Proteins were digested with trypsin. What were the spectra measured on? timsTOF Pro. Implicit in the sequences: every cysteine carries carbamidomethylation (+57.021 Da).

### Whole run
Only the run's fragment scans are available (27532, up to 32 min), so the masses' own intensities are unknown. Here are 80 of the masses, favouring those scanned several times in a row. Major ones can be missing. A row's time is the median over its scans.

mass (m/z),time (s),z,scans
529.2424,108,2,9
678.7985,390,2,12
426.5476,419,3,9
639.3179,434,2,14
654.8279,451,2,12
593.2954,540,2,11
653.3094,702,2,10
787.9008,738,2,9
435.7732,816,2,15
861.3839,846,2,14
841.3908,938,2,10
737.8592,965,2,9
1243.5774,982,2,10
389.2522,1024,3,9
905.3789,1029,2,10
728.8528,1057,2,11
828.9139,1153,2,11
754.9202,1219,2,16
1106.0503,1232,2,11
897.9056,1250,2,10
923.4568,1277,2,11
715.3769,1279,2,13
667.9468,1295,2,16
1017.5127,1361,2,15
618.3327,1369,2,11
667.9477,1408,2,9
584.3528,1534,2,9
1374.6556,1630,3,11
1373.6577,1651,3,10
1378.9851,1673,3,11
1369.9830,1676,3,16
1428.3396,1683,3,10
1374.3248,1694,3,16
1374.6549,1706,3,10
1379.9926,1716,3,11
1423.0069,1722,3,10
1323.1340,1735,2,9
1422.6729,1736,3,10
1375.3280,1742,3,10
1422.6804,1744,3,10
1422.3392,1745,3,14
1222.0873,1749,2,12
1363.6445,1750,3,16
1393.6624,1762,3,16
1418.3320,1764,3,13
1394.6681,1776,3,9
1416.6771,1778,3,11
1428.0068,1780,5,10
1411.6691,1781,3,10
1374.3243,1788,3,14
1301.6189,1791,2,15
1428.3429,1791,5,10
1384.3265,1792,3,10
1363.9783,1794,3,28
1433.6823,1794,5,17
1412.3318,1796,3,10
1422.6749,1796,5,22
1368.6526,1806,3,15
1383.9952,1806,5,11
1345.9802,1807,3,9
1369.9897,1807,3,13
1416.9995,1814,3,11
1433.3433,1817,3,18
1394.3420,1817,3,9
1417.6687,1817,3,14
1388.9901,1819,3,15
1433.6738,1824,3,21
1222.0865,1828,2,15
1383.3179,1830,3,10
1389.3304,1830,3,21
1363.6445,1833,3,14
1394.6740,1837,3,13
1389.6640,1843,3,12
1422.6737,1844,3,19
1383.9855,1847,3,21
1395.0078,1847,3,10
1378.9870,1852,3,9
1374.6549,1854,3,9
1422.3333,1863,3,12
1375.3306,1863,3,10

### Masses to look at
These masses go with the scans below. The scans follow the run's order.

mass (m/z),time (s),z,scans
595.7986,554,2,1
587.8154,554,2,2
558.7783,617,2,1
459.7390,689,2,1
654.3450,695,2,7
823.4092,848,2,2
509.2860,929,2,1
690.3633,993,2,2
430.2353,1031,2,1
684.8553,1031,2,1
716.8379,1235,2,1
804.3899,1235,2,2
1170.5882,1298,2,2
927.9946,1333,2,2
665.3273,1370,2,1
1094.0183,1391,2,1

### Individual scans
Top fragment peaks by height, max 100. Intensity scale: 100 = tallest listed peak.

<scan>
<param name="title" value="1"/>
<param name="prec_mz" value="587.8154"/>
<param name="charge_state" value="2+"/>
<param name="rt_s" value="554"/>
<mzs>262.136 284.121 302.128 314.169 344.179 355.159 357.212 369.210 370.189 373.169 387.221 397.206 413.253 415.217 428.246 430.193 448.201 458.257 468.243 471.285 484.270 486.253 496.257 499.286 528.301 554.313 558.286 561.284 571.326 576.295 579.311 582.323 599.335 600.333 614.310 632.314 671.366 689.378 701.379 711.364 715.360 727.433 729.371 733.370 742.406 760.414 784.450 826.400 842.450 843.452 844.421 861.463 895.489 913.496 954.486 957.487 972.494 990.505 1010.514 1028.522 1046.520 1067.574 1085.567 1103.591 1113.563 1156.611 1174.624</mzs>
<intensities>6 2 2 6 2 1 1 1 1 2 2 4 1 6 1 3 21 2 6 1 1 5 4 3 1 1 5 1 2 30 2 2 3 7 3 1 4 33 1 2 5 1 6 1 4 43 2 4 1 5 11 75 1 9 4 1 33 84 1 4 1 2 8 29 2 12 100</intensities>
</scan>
Assignments:
ion	m/z
prec	1174.624
y9	990.505
y8	861.463
y7	760.414
y9-H2O	972.494
y6	689.378
y5	576.295
y10	1103.591
y4	448.201
b9	913.496
y10-H2O	1085.567
y2	262.136
b5-H2O	468.243
b4	415.217
b3	314.169
b5	486.253
y8-H2O	843.452
y5-H2O	558.286
b10	1028.522
y7-H2O	742.406
y6-H2O	671.366
b4-H2O	397.206
b6	599.335
y4-H2O	430.193
b8	784.450
a4	387.221
y3-H2O	373.169
a5	458.257
int(LET)	344.179
b9-H2O	895.489
b7	727.433
int(LKGE)	428.246
b10-H2O	1010.514
Match: ALETALKGEDK
Reliability: 0.99

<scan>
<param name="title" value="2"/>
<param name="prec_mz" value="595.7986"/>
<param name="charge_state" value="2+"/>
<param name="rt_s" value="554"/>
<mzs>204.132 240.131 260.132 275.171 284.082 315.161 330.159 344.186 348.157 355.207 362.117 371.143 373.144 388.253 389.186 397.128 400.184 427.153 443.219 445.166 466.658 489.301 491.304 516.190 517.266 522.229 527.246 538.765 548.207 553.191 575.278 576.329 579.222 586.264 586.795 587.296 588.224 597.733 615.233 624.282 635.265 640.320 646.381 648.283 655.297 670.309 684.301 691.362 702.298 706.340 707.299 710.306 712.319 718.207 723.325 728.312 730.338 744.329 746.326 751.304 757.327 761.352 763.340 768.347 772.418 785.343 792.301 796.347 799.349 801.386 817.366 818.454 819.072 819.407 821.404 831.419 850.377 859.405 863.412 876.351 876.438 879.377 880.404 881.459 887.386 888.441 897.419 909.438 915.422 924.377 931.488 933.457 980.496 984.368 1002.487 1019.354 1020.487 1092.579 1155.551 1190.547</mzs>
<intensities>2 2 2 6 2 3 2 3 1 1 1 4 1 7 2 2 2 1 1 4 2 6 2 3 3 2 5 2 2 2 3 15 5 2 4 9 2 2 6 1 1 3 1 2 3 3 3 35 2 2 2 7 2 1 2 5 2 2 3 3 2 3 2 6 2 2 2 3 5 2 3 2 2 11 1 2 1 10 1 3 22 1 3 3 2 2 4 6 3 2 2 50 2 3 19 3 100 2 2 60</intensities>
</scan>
Assignments:
ion	m/z
y11	1020.487
y10	933.457
y7	691.362
y9	876.438
y11-H2O	1002.487
y6	576.329
y8	819.407
y9-NH3	859.405
prec-NH3 2+	587.296
y4	388.253
y3	275.171
y5	489.301
prec-H2O 2+	586.795
b8-H2O	684.301
b4	315.161
y2	204.132
b9-H2O	785.343
b8	702.298
b3-H2O	240.131
Match: GISGGQDSTLAGK
Reliability: 0.99

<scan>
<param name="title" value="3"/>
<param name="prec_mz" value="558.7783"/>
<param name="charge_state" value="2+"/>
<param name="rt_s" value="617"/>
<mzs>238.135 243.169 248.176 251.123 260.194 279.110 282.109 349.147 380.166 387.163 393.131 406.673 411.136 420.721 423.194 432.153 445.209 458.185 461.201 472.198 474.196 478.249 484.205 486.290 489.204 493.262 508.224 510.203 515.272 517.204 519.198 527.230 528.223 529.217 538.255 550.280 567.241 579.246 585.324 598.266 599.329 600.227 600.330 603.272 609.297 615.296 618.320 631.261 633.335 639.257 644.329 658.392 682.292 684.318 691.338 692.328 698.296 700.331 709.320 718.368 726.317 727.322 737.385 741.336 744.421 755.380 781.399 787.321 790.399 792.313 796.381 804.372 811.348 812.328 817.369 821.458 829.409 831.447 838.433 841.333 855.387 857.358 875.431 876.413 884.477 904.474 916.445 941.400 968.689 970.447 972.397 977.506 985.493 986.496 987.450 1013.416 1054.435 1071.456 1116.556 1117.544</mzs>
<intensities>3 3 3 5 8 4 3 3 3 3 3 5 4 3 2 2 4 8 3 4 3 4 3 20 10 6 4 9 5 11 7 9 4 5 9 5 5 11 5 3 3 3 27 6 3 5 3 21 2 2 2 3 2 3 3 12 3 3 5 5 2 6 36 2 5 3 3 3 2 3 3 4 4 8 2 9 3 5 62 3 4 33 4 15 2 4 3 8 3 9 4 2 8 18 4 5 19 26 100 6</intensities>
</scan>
Assignments:
ion	m/z
y7	838.433
y6	737.385
b7	857.358
y5	600.330
b5	631.261
y4	486.290
b8	970.447
y8	985.493
y2	260.194
y8 2+	493.262
a2	251.123
b2	279.110
y2-NH3	243.169
b3	380.166
Match: MFTHNPELK
Reliability: 0.99

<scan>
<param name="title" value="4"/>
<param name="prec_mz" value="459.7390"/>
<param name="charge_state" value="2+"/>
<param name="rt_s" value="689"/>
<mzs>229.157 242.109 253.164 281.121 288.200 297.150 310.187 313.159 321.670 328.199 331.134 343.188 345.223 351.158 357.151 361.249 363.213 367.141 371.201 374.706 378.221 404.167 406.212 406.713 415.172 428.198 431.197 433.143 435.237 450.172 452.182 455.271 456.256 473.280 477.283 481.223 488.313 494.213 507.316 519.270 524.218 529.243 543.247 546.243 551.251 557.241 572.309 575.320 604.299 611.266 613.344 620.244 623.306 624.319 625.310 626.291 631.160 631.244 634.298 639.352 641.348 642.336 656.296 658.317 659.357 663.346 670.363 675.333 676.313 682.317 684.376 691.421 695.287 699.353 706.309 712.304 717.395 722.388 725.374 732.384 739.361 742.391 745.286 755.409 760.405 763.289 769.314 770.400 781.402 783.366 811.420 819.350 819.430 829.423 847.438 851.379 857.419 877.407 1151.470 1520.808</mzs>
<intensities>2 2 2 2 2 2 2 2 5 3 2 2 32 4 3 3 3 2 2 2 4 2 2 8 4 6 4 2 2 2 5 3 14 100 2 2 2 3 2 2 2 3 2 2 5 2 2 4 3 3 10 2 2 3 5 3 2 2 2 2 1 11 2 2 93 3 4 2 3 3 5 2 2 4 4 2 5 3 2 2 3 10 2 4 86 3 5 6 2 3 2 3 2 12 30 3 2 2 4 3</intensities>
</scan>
Assignments:
ion	m/z
y4	473.280
y5	659.357
y6	760.405
y3	345.223
y7	847.438
y4-NH3	456.256
y7-H2O	829.423
y5-NH3	642.336
y6-H2O	742.391
y5-NH3 2+	321.670
y4-H2O	455.271
y3-NH3	328.199
y2	288.200
b3-H2O	242.109
Match: ASTWQGIR
Reliability: 0.99

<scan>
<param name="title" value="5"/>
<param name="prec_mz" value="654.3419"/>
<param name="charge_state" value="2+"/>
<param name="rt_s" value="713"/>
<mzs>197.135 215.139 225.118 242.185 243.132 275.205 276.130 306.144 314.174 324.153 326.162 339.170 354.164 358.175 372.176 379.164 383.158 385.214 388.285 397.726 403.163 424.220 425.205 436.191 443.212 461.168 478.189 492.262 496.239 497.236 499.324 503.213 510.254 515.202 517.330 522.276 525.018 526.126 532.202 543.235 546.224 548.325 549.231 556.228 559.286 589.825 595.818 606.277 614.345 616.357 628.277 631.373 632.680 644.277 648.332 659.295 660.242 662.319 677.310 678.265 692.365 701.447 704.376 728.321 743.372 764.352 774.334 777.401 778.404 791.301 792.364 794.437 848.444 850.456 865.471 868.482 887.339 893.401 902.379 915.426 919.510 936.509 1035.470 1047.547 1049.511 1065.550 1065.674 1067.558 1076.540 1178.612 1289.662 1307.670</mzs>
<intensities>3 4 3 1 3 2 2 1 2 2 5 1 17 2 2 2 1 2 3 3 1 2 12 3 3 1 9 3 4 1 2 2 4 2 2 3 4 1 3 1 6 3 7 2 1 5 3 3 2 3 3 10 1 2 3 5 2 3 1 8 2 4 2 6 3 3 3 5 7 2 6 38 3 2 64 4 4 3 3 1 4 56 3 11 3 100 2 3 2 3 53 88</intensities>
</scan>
Assignments:
ion	m/z
y9	1065.550
prec	1307.670
y7	865.471
y8	936.509
y6	794.437
b3-H2O	354.164
b4-H2O	425.205
y9-H2O	1047.547
y5	631.373
int(AYNE)	478.189
b6-H2O	659.295
y6-NH3	777.401
y10 2+	589.825
a2	215.139
b5-H2O	496.239
b8-H2O	902.379
b7-NH3	774.334
y6 2+	397.726
y3	388.285
b4	443.212
y7-NH3	848.444
b2	243.132
b2-H2O	225.118
y4-H2O	499.324
y2	275.205
y4	517.330
b3	372.176
y5-NH3	614.345
int(LK)	242.185
int(AAY)	306.144
b6	677.310
Match: EIEAAYNELKK
Reliability: 0.99

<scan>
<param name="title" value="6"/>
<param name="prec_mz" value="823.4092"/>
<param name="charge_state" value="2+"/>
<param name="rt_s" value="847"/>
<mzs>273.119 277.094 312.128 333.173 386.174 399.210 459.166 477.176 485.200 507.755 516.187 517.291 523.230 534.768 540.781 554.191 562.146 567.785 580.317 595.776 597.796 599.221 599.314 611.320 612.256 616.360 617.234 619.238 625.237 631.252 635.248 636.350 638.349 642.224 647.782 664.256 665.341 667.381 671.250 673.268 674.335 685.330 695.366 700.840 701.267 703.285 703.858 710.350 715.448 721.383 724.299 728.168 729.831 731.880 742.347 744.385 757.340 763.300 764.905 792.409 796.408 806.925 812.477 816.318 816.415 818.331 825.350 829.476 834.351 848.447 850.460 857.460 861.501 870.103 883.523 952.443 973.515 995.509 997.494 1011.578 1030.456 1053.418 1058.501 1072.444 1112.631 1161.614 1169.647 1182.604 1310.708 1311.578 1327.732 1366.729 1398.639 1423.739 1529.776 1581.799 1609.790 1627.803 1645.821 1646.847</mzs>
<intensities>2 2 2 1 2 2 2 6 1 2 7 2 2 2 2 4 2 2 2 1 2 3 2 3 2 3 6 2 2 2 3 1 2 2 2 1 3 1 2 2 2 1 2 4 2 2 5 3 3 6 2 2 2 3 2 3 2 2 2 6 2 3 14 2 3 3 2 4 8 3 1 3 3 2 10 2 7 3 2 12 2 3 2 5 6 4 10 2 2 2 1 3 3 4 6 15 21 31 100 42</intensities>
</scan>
Assignments:
ion	m/z
prec	1645.821
y8	812.477
y11	1011.578
y13	1169.647
y9	883.523
b11	834.351
b7-H2O	516.187
b8-H2O	617.234
b6	477.176
y12	1112.631
y17 2+	721.383
y17-H2O	1423.739
y7	715.448
y6	616.360
b8	635.248
y16-H2O	1366.729
b11-H2O	816.318
b5-CH4SO	312.128
b13	1030.456
b16-H2O	1311.578
b10	763.300
y15-NH3	1310.708
b6-H2O	459.166
y5	517.291
int(GGGT)	273.119
y15	1327.732
Match: GM(ox)GGGTGTGAAPVVAEVAK
Reliability: 0.99

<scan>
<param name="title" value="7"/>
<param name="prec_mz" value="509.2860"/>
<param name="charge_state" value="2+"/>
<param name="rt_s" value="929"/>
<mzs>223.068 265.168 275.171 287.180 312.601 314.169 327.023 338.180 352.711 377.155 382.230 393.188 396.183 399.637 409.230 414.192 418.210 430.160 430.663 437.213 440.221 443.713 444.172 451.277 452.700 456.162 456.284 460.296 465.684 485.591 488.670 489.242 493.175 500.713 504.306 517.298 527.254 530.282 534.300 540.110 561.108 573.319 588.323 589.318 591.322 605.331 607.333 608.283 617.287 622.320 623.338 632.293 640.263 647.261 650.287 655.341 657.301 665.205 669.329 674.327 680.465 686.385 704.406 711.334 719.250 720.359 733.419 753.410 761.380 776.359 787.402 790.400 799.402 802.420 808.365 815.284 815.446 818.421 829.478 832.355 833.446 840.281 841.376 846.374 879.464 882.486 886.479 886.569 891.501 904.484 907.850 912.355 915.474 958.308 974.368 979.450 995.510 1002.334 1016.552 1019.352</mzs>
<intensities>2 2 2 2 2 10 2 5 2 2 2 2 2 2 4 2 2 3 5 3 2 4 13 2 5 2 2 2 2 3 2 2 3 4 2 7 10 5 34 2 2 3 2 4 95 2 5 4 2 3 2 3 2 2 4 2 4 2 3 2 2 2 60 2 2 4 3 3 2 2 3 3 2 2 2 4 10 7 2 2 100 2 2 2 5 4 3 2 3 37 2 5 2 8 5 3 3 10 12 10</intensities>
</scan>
Assignments:
ion	m/z
y7	833.446
y5	591.322
y8	904.484
y4	534.300
y7-H2O	815.446
int(AIE)	314.169
y6	720.359
y8-H2O	886.479
Match: LAIEGM(ox)VIR
Reliability: 0.90

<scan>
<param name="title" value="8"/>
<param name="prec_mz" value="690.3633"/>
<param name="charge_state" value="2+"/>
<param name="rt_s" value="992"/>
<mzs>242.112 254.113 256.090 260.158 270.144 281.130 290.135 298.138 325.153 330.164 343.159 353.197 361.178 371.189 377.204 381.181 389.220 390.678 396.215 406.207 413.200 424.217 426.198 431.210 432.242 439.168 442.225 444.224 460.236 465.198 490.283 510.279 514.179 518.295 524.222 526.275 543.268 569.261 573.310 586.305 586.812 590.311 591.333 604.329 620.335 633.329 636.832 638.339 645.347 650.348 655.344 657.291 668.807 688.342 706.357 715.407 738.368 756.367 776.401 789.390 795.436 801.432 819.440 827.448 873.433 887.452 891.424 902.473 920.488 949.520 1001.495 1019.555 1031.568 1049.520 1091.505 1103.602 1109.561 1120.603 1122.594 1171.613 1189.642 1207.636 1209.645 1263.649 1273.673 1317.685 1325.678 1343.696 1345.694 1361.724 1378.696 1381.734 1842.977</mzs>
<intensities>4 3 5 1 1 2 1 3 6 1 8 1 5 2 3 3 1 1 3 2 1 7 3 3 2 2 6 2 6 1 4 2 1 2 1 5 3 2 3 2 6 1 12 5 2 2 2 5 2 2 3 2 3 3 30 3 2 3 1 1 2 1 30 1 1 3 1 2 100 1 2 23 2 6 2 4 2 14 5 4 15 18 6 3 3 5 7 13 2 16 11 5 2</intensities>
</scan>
Assignments:
ion	m/z
y8	920.488
y7	819.440
y6	706.357
y9	1019.555
y11	1207.636
y11-H2O	1189.642
y10	1120.603
y5	591.333
b4-H2O	343.159
b5-H2O	442.225
b5	460.236
y11 2+	604.329
y4	490.283
b3-H2O	242.112
y3	377.204
b6-H2O	543.268
y6-H2O	688.342
int(TLDT)	431.210
y8-H2O	902.473
a5	432.242
y9 2+	510.279
y7-H2O	801.432
b8	789.390
int(TST)	290.135
int(TLD)	330.164
Match: ATSTVTLDTLTEK
Reliability: 0.99

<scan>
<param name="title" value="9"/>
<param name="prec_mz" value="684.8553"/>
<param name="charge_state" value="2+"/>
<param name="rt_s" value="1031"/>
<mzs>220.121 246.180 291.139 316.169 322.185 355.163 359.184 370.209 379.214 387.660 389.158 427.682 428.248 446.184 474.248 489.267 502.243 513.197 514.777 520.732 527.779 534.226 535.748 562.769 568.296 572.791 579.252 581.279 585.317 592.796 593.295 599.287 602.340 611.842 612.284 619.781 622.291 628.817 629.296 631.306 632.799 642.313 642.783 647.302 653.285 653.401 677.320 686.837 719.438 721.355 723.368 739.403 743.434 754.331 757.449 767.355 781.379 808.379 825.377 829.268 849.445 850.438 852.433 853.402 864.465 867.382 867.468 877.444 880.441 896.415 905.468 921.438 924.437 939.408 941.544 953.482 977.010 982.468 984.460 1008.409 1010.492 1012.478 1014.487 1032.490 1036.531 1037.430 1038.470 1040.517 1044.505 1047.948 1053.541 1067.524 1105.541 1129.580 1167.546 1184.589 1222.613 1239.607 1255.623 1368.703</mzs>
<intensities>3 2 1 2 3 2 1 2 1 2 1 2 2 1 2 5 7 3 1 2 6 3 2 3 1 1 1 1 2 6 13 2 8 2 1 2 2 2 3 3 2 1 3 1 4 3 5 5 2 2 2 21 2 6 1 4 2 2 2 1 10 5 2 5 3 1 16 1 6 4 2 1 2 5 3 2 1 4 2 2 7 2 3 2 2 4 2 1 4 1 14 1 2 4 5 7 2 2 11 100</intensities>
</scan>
Assignments:
ion	m/z
prec	1368.703
y6	739.403
y7	867.468
y8	1053.541
y10	1255.623
y7-H2O	849.445
y5	602.340
y9	1184.589
b4	502.243
y9 2+	592.796
b7	880.441
y7-NH3	850.438
y9-NH3	1167.546
y4	489.267
b6	767.355
b9-H2O	1105.541
y6 2+	370.209
y8-NH3	1036.531
y5-NH3	585.317
b10	1222.613
b3	316.169
y2	246.180
int(MWQ)	446.184
Match: LAMWQHLENVK
Reliability: 0.99

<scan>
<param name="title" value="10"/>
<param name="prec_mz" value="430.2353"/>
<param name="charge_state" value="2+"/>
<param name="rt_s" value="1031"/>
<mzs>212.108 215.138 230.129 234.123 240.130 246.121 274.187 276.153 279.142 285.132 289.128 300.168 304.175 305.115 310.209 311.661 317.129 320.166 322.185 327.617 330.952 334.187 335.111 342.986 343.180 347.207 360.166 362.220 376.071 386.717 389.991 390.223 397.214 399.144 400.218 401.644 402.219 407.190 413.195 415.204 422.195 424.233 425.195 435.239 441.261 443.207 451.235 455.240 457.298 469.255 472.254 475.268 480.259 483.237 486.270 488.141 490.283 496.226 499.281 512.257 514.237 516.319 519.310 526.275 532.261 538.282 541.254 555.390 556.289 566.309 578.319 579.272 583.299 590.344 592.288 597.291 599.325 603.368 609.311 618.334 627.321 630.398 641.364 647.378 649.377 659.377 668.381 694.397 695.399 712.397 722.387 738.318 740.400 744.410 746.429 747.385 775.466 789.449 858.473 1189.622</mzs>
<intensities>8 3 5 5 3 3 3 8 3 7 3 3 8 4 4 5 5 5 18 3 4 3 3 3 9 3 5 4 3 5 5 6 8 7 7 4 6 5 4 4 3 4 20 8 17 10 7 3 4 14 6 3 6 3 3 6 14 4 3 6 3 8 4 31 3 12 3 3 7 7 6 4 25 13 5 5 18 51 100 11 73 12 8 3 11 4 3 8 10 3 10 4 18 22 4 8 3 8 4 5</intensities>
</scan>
Assignments:
ion	m/z
b6-H2O	609.311
b6	627.321
b5	526.275
a6	599.325
b3	322.185
b7	740.400
a4	441.261
b4	469.255
y5	538.282
b7-H2O	722.387
b3-H2O	304.175
b4-H2O	451.235
y2-H2O	215.138
int(LHFG)	455.240
Match: ALHFGTLT
Reliability: 0.95

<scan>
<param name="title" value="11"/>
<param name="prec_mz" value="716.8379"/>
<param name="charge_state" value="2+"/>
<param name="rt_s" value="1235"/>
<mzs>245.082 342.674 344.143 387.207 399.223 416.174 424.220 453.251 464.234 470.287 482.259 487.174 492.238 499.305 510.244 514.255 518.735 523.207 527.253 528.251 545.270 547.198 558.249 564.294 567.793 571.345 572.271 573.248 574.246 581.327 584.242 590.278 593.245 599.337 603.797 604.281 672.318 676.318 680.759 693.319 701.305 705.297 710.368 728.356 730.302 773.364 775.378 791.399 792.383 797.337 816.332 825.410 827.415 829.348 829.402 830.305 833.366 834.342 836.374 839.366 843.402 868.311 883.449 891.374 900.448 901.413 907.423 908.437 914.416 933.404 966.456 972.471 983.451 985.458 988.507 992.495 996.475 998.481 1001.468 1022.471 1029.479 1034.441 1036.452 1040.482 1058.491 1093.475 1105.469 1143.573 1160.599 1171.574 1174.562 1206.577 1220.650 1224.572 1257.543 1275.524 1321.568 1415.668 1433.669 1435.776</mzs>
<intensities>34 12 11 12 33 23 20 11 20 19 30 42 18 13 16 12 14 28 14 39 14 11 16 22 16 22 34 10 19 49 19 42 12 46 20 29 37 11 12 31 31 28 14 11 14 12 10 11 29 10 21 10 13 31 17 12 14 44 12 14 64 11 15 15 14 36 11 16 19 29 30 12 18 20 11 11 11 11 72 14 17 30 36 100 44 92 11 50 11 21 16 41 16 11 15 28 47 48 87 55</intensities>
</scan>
Assignments:
ion	m/z
b11-H2O	1040.482
b10	1001.468
b8	843.402
a12	1143.573
b6-H2O	581.327
b6	599.337
b11	1058.491
y8	834.342
y6	590.278
y6-H2O	572.271
b4	399.223
y10	1034.441
b5-H2O	482.259
y9	933.404
y7	705.297
y8-H2O	816.332
b12	1171.574
b10-H2O	983.451
b7-H2O	710.368
int(VED)	344.143
y6-NH3	573.248
Match: EGVITVEDGTGLQD
Reliability: 0.99

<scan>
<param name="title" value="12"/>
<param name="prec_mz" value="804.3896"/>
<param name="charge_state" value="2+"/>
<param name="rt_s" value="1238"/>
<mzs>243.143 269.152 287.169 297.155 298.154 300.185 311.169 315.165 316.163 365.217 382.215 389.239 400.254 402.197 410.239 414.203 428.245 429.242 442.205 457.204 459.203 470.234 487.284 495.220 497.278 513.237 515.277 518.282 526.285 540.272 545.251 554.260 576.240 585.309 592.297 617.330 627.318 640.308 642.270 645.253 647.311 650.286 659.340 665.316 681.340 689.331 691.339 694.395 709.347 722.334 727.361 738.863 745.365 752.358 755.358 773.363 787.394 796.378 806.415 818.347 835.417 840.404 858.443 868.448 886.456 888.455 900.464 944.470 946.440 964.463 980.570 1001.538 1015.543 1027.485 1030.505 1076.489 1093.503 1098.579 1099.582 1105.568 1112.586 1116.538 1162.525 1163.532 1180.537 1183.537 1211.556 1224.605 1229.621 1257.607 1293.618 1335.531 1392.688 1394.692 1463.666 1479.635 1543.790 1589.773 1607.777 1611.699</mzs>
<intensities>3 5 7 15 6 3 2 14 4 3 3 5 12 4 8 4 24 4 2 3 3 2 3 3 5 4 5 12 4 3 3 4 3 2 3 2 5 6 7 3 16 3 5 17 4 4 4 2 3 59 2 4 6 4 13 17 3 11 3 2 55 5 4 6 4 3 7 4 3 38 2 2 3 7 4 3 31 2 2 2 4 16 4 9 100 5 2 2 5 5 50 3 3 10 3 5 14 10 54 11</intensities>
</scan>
Assignments:
ion	m/z
y10	1180.537
y6	722.334
y7	835.417
prec	1607.777
y11	1293.618
y8	964.463
y9	1093.503
b5	428.245
b8	773.363
y5	665.316
y11 2+	647.311
y10-CH4SO	1116.538
b4-H2O	297.155
b4	315.165
b8-H2O	755.358
y4	518.282
a5	400.254
b5-H2O	410.239
a4	287.169
y8-CH4SO	900.464
b9-H2O	868.448
a8	745.365
b6-H2O	497.278
b6	515.277
y11-CH4SO	1229.621
y3	389.239
y10-H2O	1162.525
b9	886.456
y13-NH3 2+	738.863
y9-NH3	1076.489
int(ISEE)	459.203
a6	487.284
y8-H2O	946.440
y12	1392.688
Match: GGTVISEEIGM(ox)ELEK
Reliability: 0.99

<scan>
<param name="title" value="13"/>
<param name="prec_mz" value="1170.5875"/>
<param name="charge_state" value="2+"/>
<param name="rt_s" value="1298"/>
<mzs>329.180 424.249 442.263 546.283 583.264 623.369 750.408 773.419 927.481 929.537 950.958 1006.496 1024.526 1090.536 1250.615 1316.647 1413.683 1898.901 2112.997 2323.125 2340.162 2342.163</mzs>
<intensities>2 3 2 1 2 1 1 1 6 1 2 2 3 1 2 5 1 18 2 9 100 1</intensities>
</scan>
Assignments:
ion	m/z
prec	2340.162
y16	1898.901
y8	927.481
y11	1316.647
b9	1024.526
b4-H2O	424.249
b4	442.263
b11	1250.615
y17 2+	1006.496
b3	329.180
b12	1413.683
y6	773.419
b7-NH3	750.408
y9	1090.536
y4	546.283
Match: INTIPVEEQPEYPGNLELER
Reliability: 0.90

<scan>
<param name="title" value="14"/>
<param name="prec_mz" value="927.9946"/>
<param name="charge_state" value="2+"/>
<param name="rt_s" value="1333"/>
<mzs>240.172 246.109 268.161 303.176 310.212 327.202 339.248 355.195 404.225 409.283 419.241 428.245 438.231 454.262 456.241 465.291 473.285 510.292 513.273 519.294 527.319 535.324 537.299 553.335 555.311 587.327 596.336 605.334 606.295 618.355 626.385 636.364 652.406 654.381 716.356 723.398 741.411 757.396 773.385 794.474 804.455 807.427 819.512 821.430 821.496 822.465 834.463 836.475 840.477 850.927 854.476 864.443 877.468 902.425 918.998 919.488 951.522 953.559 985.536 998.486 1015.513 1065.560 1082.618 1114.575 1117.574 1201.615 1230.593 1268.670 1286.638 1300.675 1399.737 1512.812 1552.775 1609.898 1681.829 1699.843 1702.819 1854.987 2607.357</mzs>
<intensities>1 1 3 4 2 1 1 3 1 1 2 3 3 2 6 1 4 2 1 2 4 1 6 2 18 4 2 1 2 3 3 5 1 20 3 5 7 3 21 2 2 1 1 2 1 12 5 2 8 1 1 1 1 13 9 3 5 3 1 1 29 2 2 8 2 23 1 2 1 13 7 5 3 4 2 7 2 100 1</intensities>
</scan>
Assignments:
ion	m/z
prec	1854.987
y9	1015.513
y11	1201.615
y7	773.385
b7	654.381
b6	555.311
y8	902.425
y12	1300.675
b9-H2O	822.465
prec-H2O 2+	918.998
y10	1114.575
b9	840.477
y13	1399.737
b8	741.411
b6-H2O	537.299
b5	456.241
b8-H2O	723.398
b7-H2O	636.364
y14	1512.812
y4	473.285
y15	1609.898
y2	303.176
y5	587.327
a6	527.319
b10	953.559
a5	428.245
a7	626.385
y6	716.356
int(SGPI)	355.195
prec-NH3 2+	919.488
b5-H2O	438.231
b13	1268.670
int(PIV)	310.212
b11	1082.618
b3	246.109
y17 2+	877.468
y9-NH3	998.486
Match: TSGPIVVSVLEGENAVQR
Reliability: 0.99

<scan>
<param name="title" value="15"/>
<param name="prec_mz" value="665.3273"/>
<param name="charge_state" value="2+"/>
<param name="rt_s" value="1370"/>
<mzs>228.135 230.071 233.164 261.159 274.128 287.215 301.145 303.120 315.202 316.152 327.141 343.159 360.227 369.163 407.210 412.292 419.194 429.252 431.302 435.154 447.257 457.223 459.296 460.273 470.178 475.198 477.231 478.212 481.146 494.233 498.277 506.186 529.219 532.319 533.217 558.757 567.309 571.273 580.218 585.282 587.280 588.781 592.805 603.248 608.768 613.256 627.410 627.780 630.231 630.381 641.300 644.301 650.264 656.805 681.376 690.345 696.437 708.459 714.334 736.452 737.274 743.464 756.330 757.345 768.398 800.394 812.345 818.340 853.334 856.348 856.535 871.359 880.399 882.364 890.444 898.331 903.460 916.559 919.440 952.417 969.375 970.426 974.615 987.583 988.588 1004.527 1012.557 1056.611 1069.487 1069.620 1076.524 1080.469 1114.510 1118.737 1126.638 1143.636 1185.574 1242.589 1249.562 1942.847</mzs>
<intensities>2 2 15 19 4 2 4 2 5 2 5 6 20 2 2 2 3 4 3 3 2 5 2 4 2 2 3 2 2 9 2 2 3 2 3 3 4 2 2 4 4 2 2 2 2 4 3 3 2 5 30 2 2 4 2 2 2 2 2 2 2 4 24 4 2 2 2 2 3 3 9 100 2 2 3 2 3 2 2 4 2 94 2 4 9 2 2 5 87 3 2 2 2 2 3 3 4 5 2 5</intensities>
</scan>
Assignments:
ion	m/z
y7	871.359
y8	970.426
y9	1069.487
y5	641.300
y6	756.330
b3	360.227
b2	261.159
a2	233.164
y4	494.233
prec-NH3 2+	656.805
y8-H2O	952.417
a4	431.302
b4	459.296
y3	407.210
Match: FLVVDDFSTMR
Reliability: 0.99

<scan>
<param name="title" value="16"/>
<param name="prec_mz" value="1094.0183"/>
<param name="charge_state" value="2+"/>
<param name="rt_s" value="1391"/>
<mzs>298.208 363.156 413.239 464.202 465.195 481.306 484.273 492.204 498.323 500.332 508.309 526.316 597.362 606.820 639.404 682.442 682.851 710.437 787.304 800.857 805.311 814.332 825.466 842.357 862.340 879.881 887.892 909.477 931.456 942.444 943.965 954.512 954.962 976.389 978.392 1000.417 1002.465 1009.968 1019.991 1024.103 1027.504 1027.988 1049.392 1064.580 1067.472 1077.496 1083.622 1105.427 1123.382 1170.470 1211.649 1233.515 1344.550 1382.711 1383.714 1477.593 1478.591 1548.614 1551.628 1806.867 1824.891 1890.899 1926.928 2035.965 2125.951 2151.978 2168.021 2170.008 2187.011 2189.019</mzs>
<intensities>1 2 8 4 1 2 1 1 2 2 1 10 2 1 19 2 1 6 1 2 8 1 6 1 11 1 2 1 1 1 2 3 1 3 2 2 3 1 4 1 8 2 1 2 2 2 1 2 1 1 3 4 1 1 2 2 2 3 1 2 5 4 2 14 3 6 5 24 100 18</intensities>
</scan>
Assignments:
ion	m/z
prec	2187.011
b6	639.404
b19-H2O	2035.965
y8	862.340
b5	526.316
y7	805.311
b4	413.239
b19 2+	1027.504
b8	825.466
b7	710.437
b17	1824.891
y4	464.202
y11	1233.515
y9	976.389
b9	954.512
y14	1548.614
b11	1211.649
b13 M+1	1383.714
y16 2+	887.892
b10-H2O	1064.580
y13 M+1	1478.591
b17-H2O	1806.867
y3	363.156
y13	1477.593
y10	1105.427
b13-H2O 2+	682.851
y7-H2O	787.304
b13	1382.711
b18-NH3 2+	954.962
b3	298.208
y12-H2O	1344.550
b5-H2O	508.309
Match: ALLDILADEKENGPEDTTQD
Reliability: 0.99

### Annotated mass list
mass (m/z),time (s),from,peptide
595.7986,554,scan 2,GISGGQDSTLAGK
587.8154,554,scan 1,ALETALKGEDK
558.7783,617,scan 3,MFTHNPELK
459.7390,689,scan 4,ASTWQGIR
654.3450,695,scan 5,EIEAAYNELKK
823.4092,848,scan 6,GM(ox)GGGTGTGAAPVVAEVAK
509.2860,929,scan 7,LAIEGM(ox)VIR
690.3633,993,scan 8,ATSTVTLDTLTEK
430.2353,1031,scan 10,ALHFGTLT
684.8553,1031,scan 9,LAMWQHLENVK
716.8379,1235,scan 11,EGVITVEDGTGLQD
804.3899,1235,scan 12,GGTVISEEIGM(ox)ELEK
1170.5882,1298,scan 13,INTIPVEEQPEYPGNLELER
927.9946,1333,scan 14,TSGPIVVSVLEGENAVQR
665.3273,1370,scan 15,FLVVDDFSTMR
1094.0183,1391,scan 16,ALLDILADEKENGPEDTTQD